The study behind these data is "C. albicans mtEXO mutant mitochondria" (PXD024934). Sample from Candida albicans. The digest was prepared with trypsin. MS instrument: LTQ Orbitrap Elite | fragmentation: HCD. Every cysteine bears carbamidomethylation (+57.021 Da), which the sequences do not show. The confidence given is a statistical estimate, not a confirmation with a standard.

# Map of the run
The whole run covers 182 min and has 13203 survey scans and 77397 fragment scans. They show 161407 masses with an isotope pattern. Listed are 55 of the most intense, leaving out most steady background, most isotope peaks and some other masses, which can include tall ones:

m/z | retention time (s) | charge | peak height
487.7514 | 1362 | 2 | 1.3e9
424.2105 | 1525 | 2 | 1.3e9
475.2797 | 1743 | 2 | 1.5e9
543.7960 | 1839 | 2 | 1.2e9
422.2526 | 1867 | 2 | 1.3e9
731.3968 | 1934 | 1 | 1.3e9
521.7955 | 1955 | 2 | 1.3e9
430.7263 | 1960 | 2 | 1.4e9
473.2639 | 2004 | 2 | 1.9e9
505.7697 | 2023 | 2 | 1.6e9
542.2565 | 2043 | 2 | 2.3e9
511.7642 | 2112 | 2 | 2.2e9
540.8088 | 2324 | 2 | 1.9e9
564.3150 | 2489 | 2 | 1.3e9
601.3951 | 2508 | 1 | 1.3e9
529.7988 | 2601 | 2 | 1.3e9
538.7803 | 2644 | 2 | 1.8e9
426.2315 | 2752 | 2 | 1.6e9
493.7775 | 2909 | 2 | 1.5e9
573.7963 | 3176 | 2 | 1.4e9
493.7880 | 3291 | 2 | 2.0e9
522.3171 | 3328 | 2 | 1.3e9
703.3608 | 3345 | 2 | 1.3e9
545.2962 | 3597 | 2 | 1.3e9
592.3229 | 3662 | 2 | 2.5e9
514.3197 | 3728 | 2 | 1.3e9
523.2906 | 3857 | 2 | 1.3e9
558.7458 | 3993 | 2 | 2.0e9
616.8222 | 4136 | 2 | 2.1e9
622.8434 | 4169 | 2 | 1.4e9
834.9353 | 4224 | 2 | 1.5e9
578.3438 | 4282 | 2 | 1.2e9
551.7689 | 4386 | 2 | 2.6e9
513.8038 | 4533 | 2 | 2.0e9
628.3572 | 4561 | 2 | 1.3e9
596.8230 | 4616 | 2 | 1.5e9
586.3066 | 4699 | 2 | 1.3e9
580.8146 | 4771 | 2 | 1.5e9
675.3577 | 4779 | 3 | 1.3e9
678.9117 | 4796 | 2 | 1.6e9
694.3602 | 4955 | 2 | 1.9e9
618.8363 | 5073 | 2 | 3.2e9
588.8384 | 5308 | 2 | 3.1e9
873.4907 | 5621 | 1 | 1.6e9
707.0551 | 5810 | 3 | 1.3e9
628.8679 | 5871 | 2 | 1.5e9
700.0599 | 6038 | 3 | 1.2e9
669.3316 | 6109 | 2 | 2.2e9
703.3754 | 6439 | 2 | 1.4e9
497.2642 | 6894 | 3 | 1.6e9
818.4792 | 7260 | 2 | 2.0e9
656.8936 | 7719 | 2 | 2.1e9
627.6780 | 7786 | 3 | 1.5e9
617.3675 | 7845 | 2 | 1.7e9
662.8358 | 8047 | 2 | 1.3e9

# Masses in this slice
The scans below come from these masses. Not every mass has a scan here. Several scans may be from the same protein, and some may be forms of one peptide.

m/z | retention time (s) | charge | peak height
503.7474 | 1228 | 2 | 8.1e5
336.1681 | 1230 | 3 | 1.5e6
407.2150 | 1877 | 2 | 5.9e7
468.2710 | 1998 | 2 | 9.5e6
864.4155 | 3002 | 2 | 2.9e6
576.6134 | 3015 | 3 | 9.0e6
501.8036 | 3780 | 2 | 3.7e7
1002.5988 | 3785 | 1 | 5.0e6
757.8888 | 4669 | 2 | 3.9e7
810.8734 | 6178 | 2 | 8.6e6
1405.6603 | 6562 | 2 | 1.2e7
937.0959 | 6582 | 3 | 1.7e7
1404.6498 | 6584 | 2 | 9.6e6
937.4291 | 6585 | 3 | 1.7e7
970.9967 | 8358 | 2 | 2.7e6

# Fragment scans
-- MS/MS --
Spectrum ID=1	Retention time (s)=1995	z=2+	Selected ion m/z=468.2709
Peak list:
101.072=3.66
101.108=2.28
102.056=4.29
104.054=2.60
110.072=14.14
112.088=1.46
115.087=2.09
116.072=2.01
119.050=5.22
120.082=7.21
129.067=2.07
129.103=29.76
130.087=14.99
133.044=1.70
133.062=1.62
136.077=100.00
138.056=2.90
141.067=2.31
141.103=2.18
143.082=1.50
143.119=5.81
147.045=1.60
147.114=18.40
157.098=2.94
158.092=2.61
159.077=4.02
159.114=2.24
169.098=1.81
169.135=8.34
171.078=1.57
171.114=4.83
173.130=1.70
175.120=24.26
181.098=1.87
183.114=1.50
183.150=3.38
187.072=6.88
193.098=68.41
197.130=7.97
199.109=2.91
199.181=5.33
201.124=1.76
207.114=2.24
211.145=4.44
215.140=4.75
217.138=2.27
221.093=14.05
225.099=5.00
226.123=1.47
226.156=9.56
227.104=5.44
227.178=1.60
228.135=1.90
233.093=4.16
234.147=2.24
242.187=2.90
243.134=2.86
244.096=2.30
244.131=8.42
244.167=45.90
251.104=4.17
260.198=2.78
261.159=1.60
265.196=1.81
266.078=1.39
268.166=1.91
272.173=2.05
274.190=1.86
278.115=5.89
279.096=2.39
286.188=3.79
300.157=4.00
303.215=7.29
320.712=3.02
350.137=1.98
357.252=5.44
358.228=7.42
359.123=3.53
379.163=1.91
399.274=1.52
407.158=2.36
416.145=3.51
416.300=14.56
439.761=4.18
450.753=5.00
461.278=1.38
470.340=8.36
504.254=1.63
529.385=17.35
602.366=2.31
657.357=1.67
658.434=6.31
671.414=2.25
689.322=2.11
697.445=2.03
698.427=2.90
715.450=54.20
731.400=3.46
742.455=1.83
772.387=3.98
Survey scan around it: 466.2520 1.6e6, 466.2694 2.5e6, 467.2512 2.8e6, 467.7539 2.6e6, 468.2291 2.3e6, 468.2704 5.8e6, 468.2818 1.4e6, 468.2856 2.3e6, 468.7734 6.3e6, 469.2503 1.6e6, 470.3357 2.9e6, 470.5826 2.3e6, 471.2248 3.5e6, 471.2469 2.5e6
Ranking:
* GYGEIIKR | near certain, 99%
Protein: Large ribosomal subunit protein uL13m (CAALFM_C101580WA, Q5A8Y6)
What each peak is:
ion	m/z
y1	175.120
y2	303.215
y3	416.300
y4	529.385
y4++	265.196
y5	658.434
y6	715.450
y6++	358.228
y7++	439.761
b2	221.093
b3	278.115
b4	407.158
y1-NH3	158.092
y2-NH3	286.188
y3-NH3	399.274
y5-H2O++	320.712
y6-H2O	697.445
y6-NH3	698.427
a2	193.098
a4	379.163
internal-GE-CO	159.077
internal-GE	187.072
internal-II-CO	199.181
internal-EI-CO	215.140
internal-II	227.178
internal-IK	242.187
internal-EI	243.134
internal-GEI	300.157
internal-YGE	350.137
imm. K	101.108
imm. E	102.056
imm. R-NH3	112.088
imm. Y	136.077

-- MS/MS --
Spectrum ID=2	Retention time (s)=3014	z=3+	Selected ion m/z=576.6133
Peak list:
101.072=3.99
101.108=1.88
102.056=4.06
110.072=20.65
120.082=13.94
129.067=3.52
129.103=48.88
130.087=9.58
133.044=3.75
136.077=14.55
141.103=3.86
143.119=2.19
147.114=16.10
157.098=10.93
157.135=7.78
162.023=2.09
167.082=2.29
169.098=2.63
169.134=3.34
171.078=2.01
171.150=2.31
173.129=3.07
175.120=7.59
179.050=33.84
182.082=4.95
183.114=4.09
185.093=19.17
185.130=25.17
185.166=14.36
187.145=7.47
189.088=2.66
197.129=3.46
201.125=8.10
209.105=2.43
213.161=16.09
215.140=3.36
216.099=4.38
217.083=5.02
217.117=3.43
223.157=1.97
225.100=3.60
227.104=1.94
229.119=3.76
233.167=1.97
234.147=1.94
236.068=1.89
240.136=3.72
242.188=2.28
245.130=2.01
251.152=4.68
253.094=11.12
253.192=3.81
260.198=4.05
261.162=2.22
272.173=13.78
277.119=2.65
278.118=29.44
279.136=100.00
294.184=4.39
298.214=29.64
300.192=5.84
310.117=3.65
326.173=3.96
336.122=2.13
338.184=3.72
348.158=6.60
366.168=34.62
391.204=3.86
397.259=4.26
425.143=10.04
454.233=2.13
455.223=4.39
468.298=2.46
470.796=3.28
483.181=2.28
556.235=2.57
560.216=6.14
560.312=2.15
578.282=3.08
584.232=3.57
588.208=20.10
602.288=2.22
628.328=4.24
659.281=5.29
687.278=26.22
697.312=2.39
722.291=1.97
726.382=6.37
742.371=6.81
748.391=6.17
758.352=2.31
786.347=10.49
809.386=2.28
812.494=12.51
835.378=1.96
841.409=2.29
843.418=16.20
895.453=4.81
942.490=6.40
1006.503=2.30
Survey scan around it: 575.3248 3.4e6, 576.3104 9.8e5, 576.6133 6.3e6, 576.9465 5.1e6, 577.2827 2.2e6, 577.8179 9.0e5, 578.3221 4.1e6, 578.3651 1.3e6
Ranking:
* DHGDYVVVTNCAHLK | near certain, 99%
Protein: Large ribosomal subunit protein uL13m (CAALFM_C101580WA, Q5A8Y6)
What each peak is:
ion	m/z
y1	147.114
y2	260.198
y3	397.259
y4	468.298
y5	628.328
y6	742.371
y7	843.418
y8	942.490
b2	253.094
b3	310.117
b4	425.143
b5	588.208
b6	687.278
b7	786.347
y1-H2O	129.103
y1-NH3	130.087
y2-H2O	242.188
a2	225.100
a5	560.216
a6	659.281
a7	758.352
internal-VVV	298.214
internal-VVT	300.192
internal-GDY	336.122
internal-NCAH	483.181
imm. K	101.108
imm. H	110.072
imm. C(cam)	133.044
imm. Y	136.077

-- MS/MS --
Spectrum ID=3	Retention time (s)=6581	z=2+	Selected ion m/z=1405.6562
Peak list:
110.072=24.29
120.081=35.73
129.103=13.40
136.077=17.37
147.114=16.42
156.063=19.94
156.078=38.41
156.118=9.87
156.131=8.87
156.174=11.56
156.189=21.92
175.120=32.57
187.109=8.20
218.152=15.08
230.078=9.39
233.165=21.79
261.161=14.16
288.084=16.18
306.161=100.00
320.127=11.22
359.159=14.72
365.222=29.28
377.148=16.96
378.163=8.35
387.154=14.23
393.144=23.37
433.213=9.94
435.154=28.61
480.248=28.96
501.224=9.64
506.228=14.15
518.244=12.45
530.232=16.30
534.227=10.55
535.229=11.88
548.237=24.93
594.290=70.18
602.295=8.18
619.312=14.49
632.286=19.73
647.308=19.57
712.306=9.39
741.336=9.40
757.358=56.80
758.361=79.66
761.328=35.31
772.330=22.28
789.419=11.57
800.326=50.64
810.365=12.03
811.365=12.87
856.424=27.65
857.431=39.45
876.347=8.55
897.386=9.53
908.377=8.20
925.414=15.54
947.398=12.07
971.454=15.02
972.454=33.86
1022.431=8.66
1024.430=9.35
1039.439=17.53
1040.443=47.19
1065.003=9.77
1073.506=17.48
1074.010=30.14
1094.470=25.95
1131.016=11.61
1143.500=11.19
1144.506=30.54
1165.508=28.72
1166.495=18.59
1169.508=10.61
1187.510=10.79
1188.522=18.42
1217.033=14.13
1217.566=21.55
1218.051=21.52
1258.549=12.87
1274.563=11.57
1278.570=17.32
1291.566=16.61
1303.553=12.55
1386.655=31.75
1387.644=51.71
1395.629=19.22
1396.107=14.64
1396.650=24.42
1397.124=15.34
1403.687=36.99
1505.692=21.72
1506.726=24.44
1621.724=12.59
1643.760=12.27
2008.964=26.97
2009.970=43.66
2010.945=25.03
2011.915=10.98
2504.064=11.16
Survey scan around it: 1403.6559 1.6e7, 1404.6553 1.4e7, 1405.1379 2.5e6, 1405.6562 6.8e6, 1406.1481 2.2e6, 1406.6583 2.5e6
Ranking:
* LFDGDDHPYKDNLIAFADENPDMR selected as M+2 | very likely, 90%
Protein: Large ribosomal subunit protein uL13m (CAALFM_C101580WA, Q5A8Y6)
What each peak is:
ion	m/z
y1	175.120
y2	306.161
y4	518.244
y5	632.286
y6	761.328
y7	876.347
y8	947.398
y9	1094.470
y10	1165.508
y11	1278.570
y13	1505.692
y17	2008.964
y18++	1073.506
y19++	1131.016
y21++	1217.033
y22++	1274.563
b2	261.161
b4	433.213
b5	548.237
b7	800.326
b8	897.386
b10	1188.522
b11	1303.553
b14	1643.760
y4-NH3	501.224
y18-NH3++	1065.003
b5-H2O	530.232
a2	233.165
a7	772.330
precursor-H2O++	1395.629
precursor-NH3++	1396.107
internal-DGD	288.084
internal-FDG	320.127
internal-FDGD	435.154
imm. H	110.072
imm. F	120.081
imm. Y	136.077
y18++ iso1	1074.010
y17 iso1	2009.970

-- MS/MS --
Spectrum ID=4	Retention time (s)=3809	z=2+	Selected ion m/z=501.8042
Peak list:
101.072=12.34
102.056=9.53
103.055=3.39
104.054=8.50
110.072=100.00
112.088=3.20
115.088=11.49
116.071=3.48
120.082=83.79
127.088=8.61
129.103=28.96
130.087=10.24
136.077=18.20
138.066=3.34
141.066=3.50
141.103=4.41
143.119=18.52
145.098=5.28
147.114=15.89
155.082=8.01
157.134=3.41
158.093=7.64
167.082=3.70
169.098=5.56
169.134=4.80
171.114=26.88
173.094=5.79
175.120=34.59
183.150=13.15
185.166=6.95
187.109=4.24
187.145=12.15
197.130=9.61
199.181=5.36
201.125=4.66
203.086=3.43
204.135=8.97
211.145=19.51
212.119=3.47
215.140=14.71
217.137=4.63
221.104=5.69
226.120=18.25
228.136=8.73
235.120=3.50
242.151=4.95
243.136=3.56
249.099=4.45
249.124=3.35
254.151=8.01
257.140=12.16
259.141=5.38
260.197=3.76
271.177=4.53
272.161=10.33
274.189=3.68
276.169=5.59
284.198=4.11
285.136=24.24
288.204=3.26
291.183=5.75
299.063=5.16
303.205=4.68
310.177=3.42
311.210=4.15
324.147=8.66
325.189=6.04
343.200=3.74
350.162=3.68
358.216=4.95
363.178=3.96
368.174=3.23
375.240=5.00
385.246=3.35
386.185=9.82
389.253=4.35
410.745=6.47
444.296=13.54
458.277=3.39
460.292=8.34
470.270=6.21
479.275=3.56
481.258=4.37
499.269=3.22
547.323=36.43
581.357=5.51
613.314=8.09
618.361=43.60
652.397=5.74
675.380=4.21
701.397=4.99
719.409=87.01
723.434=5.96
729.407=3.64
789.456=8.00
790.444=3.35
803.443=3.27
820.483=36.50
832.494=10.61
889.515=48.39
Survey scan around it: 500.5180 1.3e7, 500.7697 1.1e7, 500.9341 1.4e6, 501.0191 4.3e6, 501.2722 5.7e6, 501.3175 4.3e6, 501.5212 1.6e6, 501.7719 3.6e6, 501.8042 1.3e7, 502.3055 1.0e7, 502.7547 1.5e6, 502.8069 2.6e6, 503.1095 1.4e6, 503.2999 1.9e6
Ranking:
* IGITASALTR | near certain, 99%
Protein: Large ribosomal subunit protein uL13m (CAALFM_C101580WA, Q5A8Y6)
What each peak is:
ion	m/z
y1	175.120
y2	276.169
y3	389.253
y4	460.292
y5	547.323
y6	618.361
y7	719.409
y8	832.494
y9	889.515
b2	171.114
b3	284.198
b4	385.246
y1-NH3	158.093
y2-NH3	259.141
y7-H2O	701.397
a2	143.119
internal-GIT-H2O	254.151
internal-GIT	272.161
internal-GITA	343.200
imm. R-NH3	112.088
Another precursor seems to contribute: HFTINFGPQHPAAHGVLR (4+, m/z 500.52): b2 285.136, y2 288.204, b3 386.185, y4 444.296, b4 499.269, y5 581.357, b5 613.314, y6 652.397, y7 723.434, y8 820.483

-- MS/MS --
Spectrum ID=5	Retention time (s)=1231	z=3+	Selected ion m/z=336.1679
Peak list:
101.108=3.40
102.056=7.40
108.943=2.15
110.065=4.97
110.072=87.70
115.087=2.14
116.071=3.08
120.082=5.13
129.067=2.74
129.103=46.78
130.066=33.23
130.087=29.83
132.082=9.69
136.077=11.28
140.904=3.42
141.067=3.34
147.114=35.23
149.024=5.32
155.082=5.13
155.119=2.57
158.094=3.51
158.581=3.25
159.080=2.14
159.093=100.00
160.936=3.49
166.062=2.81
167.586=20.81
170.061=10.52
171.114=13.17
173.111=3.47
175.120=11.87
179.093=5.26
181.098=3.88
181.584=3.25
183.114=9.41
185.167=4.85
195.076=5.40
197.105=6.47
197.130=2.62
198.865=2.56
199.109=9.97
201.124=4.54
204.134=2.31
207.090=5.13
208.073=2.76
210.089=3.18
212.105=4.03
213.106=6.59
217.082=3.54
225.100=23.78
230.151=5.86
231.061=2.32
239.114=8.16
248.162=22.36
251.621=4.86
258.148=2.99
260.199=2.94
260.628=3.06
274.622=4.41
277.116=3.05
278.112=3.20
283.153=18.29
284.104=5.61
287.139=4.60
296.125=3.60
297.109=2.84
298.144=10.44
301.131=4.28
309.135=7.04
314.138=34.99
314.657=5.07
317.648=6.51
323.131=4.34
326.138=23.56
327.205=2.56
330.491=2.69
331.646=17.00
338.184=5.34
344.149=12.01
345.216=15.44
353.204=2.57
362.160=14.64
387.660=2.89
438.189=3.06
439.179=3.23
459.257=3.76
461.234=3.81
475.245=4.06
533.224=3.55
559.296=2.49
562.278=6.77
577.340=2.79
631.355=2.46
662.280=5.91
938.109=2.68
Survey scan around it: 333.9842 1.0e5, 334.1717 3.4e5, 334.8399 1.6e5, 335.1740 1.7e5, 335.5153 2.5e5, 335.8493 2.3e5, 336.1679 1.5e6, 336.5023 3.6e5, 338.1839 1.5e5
Ranking:
* HSHWNPTK | near certain, 99%
Protein: Required for respiratory growth protein 9, mitochondrial (CAALFM_C209920WA, Q59YG6)
What each peak is:
ion	m/z
y1	147.114
y2	248.162
y3	345.216
y3++	173.111
y4	459.257
b2	225.100
b3	362.160
b3++	181.584
b4++	274.622
b5	662.280
b5++	331.646
y1-H2O	129.103
y1-NH3	130.087
y2-H2O	230.151
y2-NH3++	116.071
y3-H2O	327.205
y5-NH3++	314.657
b2-H2O	207.090
b3-H2O	344.149
b5-NH3++	323.131
a2	197.105
precursor-NH3+++	330.491
internal-PT-CO	171.114
internal-PT-H2O	181.098
internal-PT	199.109
internal-NP	212.105
internal-WN	301.131
internal-HWN	438.189
imm. K	101.108
imm. H	110.072
imm. W	159.093

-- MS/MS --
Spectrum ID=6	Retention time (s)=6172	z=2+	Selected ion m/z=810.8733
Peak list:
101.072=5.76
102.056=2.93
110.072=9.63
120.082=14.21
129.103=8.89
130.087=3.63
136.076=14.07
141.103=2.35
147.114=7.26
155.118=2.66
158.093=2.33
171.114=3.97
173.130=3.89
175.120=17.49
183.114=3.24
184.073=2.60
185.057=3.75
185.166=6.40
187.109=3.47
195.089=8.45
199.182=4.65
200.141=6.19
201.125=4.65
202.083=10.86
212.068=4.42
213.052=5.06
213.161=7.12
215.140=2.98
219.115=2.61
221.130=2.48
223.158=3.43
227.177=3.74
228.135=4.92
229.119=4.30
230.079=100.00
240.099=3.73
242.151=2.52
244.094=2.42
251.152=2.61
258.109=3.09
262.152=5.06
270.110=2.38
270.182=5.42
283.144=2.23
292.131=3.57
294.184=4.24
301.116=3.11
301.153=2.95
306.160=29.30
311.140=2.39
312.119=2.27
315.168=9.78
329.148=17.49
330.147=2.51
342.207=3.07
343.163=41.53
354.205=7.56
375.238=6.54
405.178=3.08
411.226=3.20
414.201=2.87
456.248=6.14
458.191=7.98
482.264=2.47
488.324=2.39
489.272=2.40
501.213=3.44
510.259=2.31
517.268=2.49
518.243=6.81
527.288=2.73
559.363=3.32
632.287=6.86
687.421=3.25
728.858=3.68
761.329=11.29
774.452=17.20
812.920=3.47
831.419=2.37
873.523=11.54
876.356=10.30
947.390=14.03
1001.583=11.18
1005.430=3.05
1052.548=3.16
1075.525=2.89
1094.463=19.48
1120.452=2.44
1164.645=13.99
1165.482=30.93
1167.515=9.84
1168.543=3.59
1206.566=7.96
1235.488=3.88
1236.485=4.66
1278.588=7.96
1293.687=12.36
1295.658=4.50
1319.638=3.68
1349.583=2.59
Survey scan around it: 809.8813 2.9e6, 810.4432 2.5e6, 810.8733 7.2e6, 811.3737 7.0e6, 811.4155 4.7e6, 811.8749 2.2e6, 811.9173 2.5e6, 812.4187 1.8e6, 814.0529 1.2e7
Ranking:
* DNLIAFADENPDMR | near certain, 99%
Protein: Large ribosomal subunit protein uL13m (CAALFM_C101580WA, Q5A8Y6)
What each peak is:
ion	m/z
y1	175.120
y2	306.160
y4	518.243
y5	632.287
y6	761.329
y7	876.356
y8	947.390
y9	1094.463
y11	1278.588
b2	230.079
b3	343.163
b4	456.248
b5	527.288
y1-NH3	158.093
y4-NH3	501.213
b2-H2O	212.068
b2-NH3	213.052
b5-NH3	510.259
a2	202.083
a3	315.168
internal-LI-CO	199.182
internal-NL-CO	200.141
internal-AF	219.115
internal-LI	227.177
internal-NL	228.135
internal-EN	244.094
internal-AFAD	405.178
imm. E	102.056
imm. F	120.082
Another precursor seems to contribute: NDVEYQVSQAILSR (2+, m/z 811.42): y2 262.152, b3 329.148, y3 375.238, b4 458.191, y4 488.324, y5 559.363, y6 687.421, y7 774.452, y8 873.523, y9 1001.583, y10 1164.645, y11 1293.687

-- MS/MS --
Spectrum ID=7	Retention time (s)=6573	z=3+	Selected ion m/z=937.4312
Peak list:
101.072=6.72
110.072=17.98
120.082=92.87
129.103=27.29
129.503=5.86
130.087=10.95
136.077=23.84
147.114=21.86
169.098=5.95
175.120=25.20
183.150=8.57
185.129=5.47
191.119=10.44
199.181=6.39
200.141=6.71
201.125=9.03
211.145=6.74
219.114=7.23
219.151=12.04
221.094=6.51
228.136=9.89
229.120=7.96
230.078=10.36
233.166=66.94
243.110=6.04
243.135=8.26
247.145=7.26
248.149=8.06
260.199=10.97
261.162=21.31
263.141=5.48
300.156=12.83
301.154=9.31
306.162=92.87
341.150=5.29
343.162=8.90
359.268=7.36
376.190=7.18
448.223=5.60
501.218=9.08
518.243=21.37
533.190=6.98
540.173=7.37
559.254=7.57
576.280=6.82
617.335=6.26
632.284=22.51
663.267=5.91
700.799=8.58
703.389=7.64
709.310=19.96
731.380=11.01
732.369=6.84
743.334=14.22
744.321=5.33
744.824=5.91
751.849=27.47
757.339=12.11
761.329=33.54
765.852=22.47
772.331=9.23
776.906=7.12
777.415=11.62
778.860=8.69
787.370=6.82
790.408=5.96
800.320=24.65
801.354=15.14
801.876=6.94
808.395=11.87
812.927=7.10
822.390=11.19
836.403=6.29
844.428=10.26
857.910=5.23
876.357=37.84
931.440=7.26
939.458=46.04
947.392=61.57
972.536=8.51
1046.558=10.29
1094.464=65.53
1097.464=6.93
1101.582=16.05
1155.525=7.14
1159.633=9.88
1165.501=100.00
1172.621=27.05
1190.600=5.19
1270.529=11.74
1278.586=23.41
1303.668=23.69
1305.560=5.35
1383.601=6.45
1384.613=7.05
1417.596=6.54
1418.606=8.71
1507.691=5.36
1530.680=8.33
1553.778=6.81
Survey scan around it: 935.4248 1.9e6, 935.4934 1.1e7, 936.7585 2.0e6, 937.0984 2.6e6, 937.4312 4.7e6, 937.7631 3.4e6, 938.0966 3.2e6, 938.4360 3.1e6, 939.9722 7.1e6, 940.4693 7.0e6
Ranking:
* LFDGDDHPYKDNLIAFADENPDMR selected as M+2 | near certain, 99%
Protein: Large ribosomal subunit protein uL13m (CAALFM_C101580WA, Q5A8Y6)
What each peak is:
ion	m/z
y1	175.120
y2	306.162
y4	518.243
y5	632.284
y6	761.329
y7	876.357
y8	947.392
y9	1094.464
y10	1165.501
y11	1278.586
b2	261.162
b3	376.190
b6	663.267
b7	800.320
b12	1417.596
b12++	709.310
b13	1530.680
b13++	765.852
b14++	822.390
b15++	857.910
b16++	931.440
y4-NH3	501.218
y14-H2O++	801.876
b12-NH3++	700.799
b13-NH3++	757.339
a2	233.166
a7	772.331
internal-IA	185.129
internal-AF-CO	191.119
internal-NL-CO	200.141
internal-AF	219.114
internal-NL	228.136
internal-DN	230.078
internal-ENP	341.150
internal-DNL	343.162
internal-PYKDNL	731.380
imm. H	110.072
imm. F	120.082
imm. Y	136.077
b12 iso1	1418.606

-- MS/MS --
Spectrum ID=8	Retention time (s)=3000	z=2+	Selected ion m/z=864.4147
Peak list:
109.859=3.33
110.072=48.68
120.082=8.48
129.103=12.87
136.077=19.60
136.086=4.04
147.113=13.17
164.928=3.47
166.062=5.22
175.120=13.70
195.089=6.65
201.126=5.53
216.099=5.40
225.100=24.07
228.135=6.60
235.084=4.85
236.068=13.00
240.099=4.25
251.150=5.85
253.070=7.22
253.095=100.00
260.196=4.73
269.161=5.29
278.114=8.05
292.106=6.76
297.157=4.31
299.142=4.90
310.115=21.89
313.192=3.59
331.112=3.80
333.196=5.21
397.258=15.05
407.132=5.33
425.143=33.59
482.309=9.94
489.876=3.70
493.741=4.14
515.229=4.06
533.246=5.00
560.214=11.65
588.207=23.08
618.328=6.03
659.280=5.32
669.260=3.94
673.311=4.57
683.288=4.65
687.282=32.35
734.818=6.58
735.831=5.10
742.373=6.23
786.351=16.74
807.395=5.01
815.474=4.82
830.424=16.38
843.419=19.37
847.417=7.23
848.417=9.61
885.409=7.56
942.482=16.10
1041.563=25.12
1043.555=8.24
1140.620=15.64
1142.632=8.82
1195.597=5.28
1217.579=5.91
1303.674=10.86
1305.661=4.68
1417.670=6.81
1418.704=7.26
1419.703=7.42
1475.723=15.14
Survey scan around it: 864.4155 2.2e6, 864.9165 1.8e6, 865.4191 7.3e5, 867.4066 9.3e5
The same neutral mass as scan 2, in a different charge state and at about the same time. The peaks in common include scan 2's b6, b7, y1, y2, y3, y6, y7 and y8.
Ranking:
* DHGDYVVVTNCAHLK | near certain, 99%
Protein: Large ribosomal subunit protein uL13m (CAALFM_C101580WA, Q5A8Y6)
What each peak is:
ion	m/z
y1	147.113
y2	260.196
y3	397.258
y6	742.373
y7	843.419
y8	942.482
y9	1041.563
y10	1140.620
y11	1303.674
y12	1418.704
y13	1475.723
b2	253.095
b3	310.115
b4	425.143
b5	588.207
b6	687.282
b7	786.351
b8	885.409
b9++	493.741
b13++	734.818
y1-H2O	129.103
b2-H2O	235.084
b3-H2O	292.106
b4-H2O	407.132
b6-H2O	669.260
a2	225.100
a5	560.214
a6	659.280
internal-HG	195.089
internal-VT	201.126
internal-TN	216.099
internal-HL	251.150
imm. H	110.072
imm. Y	136.077
y12 iso1	1419.703

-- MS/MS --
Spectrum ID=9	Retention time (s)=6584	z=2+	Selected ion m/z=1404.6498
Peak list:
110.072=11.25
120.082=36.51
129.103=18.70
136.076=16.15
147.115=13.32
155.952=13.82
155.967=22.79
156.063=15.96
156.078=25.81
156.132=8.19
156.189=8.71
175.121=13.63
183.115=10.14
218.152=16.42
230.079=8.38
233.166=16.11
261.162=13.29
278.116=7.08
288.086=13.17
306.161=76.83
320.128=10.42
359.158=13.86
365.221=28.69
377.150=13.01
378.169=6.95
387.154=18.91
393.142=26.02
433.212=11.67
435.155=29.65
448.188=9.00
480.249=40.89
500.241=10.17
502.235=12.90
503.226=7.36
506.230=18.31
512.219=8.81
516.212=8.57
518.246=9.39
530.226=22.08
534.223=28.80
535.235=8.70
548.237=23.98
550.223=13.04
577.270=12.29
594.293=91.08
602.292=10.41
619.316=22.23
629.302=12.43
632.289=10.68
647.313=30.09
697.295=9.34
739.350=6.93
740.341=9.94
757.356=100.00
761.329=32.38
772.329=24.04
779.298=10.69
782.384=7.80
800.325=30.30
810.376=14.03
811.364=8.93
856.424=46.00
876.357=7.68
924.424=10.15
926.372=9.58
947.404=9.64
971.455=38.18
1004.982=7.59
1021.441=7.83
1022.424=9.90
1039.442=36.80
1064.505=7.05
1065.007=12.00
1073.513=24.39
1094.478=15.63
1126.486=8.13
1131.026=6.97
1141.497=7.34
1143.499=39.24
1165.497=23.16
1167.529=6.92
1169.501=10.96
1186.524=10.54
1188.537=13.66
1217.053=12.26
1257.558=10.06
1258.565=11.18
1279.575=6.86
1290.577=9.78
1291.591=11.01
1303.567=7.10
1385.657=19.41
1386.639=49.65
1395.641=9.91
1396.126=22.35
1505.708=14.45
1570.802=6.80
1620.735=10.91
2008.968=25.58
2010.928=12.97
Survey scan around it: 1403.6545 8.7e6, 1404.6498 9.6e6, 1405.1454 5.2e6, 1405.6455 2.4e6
Compared with scan 6, the neutral mass is about 1187.55 Da heavier. Shared peaks include that scan's y1, y2, y4, y5, y6, y7, y8 and y9.
Ranking:
* LFDGDDHPYKDNLIAFADENPDMR | very likely, 90%
Protein: Large ribosomal subunit protein uL13m (CAALFM_C101580WA, Q5A8Y6)
What each peak is:
ion	m/z
y1	175.121
y2	306.161
y4	518.246
y5	632.289
y6	761.329
y7	876.357
y8	947.404
y9	1094.478
y10	1165.497
y13	1505.708
y14	1620.735
y17	2008.968
y17++	1004.982
y18++	1073.513
y19++	1131.026
y21++	1217.053
b2	261.162
b4	433.212
b5	548.237
b7	800.325
b10	1188.537
b11	1303.567
y4-H2O	500.241
y18-H2O++	1064.505
y18-NH3++	1065.007
b5-H2O	530.226
a2	233.166
a7	772.329
precursor-H2O++	1395.641
precursor-NH3++	1396.126
internal-DGD	288.086
internal-FDG	320.128
internal-FDGD	435.155
imm. H	110.072
imm. F	120.082
imm. Y	136.076

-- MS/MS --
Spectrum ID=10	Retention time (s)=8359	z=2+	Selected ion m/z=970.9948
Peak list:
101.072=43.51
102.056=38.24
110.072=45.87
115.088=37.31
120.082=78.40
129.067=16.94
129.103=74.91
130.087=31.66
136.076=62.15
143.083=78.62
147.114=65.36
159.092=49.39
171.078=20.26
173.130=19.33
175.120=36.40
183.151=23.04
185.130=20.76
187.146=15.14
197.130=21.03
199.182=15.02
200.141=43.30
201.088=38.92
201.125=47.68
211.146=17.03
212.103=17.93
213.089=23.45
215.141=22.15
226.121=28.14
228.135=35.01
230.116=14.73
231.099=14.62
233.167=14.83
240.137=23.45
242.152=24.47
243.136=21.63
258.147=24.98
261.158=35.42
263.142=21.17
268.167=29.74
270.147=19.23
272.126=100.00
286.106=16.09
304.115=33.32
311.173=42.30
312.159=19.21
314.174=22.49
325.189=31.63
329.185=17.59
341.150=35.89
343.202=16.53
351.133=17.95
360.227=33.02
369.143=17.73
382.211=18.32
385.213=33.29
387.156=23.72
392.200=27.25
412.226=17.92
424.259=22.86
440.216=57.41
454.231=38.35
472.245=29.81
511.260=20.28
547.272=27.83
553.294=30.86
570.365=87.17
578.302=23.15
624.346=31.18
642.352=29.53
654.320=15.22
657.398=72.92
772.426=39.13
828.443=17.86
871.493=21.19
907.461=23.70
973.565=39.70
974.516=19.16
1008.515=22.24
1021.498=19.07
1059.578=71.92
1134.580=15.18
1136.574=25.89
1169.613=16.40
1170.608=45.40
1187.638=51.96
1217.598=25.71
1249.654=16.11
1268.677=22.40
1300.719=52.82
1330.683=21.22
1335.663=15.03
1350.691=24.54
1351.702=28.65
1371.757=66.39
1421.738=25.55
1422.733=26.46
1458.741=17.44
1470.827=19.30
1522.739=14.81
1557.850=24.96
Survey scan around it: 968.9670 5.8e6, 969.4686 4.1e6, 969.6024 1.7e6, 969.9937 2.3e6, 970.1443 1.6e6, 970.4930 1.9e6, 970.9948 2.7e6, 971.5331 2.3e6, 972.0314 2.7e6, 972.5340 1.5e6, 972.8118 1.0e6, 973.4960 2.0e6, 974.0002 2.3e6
Ranking: no confident match
Seems to contain ions of: AAELSVALQSTVDSPLNVK (2+, m/z 971.53): b2 143.083, y1 147.114, b3 272.126, y3 360.227, y5 570.365, y6 657.398, y8 871.493, y12 1300.719, y15 1557.850

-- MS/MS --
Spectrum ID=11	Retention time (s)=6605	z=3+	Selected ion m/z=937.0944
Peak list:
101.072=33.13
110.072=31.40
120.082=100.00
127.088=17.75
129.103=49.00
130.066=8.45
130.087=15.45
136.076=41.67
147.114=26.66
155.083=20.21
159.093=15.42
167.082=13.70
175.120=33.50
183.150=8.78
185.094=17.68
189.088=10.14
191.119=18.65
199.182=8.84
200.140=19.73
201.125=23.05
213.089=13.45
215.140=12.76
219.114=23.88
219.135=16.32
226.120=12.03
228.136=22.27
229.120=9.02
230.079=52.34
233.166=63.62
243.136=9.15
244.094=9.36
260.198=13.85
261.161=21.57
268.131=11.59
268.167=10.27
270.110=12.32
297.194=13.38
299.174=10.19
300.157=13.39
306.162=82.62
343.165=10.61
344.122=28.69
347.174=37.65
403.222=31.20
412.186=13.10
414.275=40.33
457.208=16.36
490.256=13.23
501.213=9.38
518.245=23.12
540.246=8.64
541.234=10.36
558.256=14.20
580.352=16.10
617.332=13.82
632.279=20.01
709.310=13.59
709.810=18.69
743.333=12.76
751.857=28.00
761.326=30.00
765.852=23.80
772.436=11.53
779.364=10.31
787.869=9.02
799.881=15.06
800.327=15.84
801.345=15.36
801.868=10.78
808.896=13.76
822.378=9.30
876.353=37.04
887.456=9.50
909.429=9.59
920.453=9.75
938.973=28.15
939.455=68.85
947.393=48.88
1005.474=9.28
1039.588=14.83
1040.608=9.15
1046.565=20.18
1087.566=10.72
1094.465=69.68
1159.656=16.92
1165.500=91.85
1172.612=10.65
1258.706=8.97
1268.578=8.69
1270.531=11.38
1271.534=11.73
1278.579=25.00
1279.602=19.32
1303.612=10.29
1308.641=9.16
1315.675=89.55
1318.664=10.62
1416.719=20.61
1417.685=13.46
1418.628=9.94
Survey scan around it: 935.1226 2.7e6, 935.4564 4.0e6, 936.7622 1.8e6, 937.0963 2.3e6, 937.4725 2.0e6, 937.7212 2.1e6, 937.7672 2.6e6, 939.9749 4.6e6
Ranking:
* LFDGDDHPYKDNLIAFADENPDMR selected as M+1 | very likely, 95%
Protein: Large ribosomal subunit protein uL13m (CAALFM_C101580WA, Q5A8Y6)
What each peak is:
ion	m/z
y1	175.120
y2	306.162
y4	518.245
y5	632.279
y6	761.326
y7	876.353
y8	947.393
y9	1094.465
y10	1165.500
y11	1278.579
b2	261.161
b7	800.327
b12++	709.310
b13++	765.852
y4-NH3	501.213
y14-H2O++	801.868
a2	233.166
internal-DNL	343.165
imm. H	110.072
imm. F	120.082
imm. Y	136.076
b12++ iso1	709.810

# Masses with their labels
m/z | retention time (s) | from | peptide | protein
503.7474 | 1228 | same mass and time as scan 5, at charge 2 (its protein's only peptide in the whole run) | HSHWNPTK | Required for respiratory growth protein 9, mitochondrial (Q59YG6) (rests on one peptide)
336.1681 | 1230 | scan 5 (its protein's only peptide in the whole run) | HSHWNPTK | Required for respiratory growth protein 9, mitochondrial (Q59YG6) (rests on one peptide)
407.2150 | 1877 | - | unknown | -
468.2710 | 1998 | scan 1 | GYGEIIKR | Large ribosomal subunit protein uL13m (Q5A8Y6)
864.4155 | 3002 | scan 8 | DHGDYVVVTNCAHLK | Large ribosomal subunit protein uL13m (Q5A8Y6)
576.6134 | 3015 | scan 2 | DHGDYVVVTNCAHLK | Large ribosomal subunit protein uL13m (Q5A8Y6)
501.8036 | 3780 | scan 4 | IGITASALTR | Large ribosomal subunit protein uL13m (Q5A8Y6)
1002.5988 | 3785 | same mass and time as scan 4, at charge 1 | IGITASALTR | Large ribosomal subunit protein uL13m (Q5A8Y6)
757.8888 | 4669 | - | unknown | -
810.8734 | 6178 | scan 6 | DNLIAFADENPDMR | Large ribosomal subunit protein uL13m (Q5A8Y6)
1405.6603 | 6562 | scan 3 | LFDGDDHPYKDNLIAFADENPDMR selected as M+2 | Large ribosomal subunit protein uL13m (Q5A8Y6)
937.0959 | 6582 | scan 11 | LFDGDDHPYKDNLIAFADENPDMR selected as M+1 | Large ribosomal subunit protein uL13m (Q5A8Y6)
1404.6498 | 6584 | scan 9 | LFDGDDHPYKDNLIAFADENPDMR | Large ribosomal subunit protein uL13m (Q5A8Y6)
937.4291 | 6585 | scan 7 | LFDGDDHPYKDNLIAFADENPDMR selected as M+2 | Large ribosomal subunit protein uL13m (Q5A8Y6)
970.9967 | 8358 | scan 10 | unknown | -

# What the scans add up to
- Scans 1, 2, 3, 4, 6, 7, 8, 9 and 11: 5 peptides of Large ribosomal subunit protein uL13m (CAALFM_C101580WA, Q5A8Y6). These scans cover residues 5-14, 52-66, 100-107 and 128-151 of its 176 residues.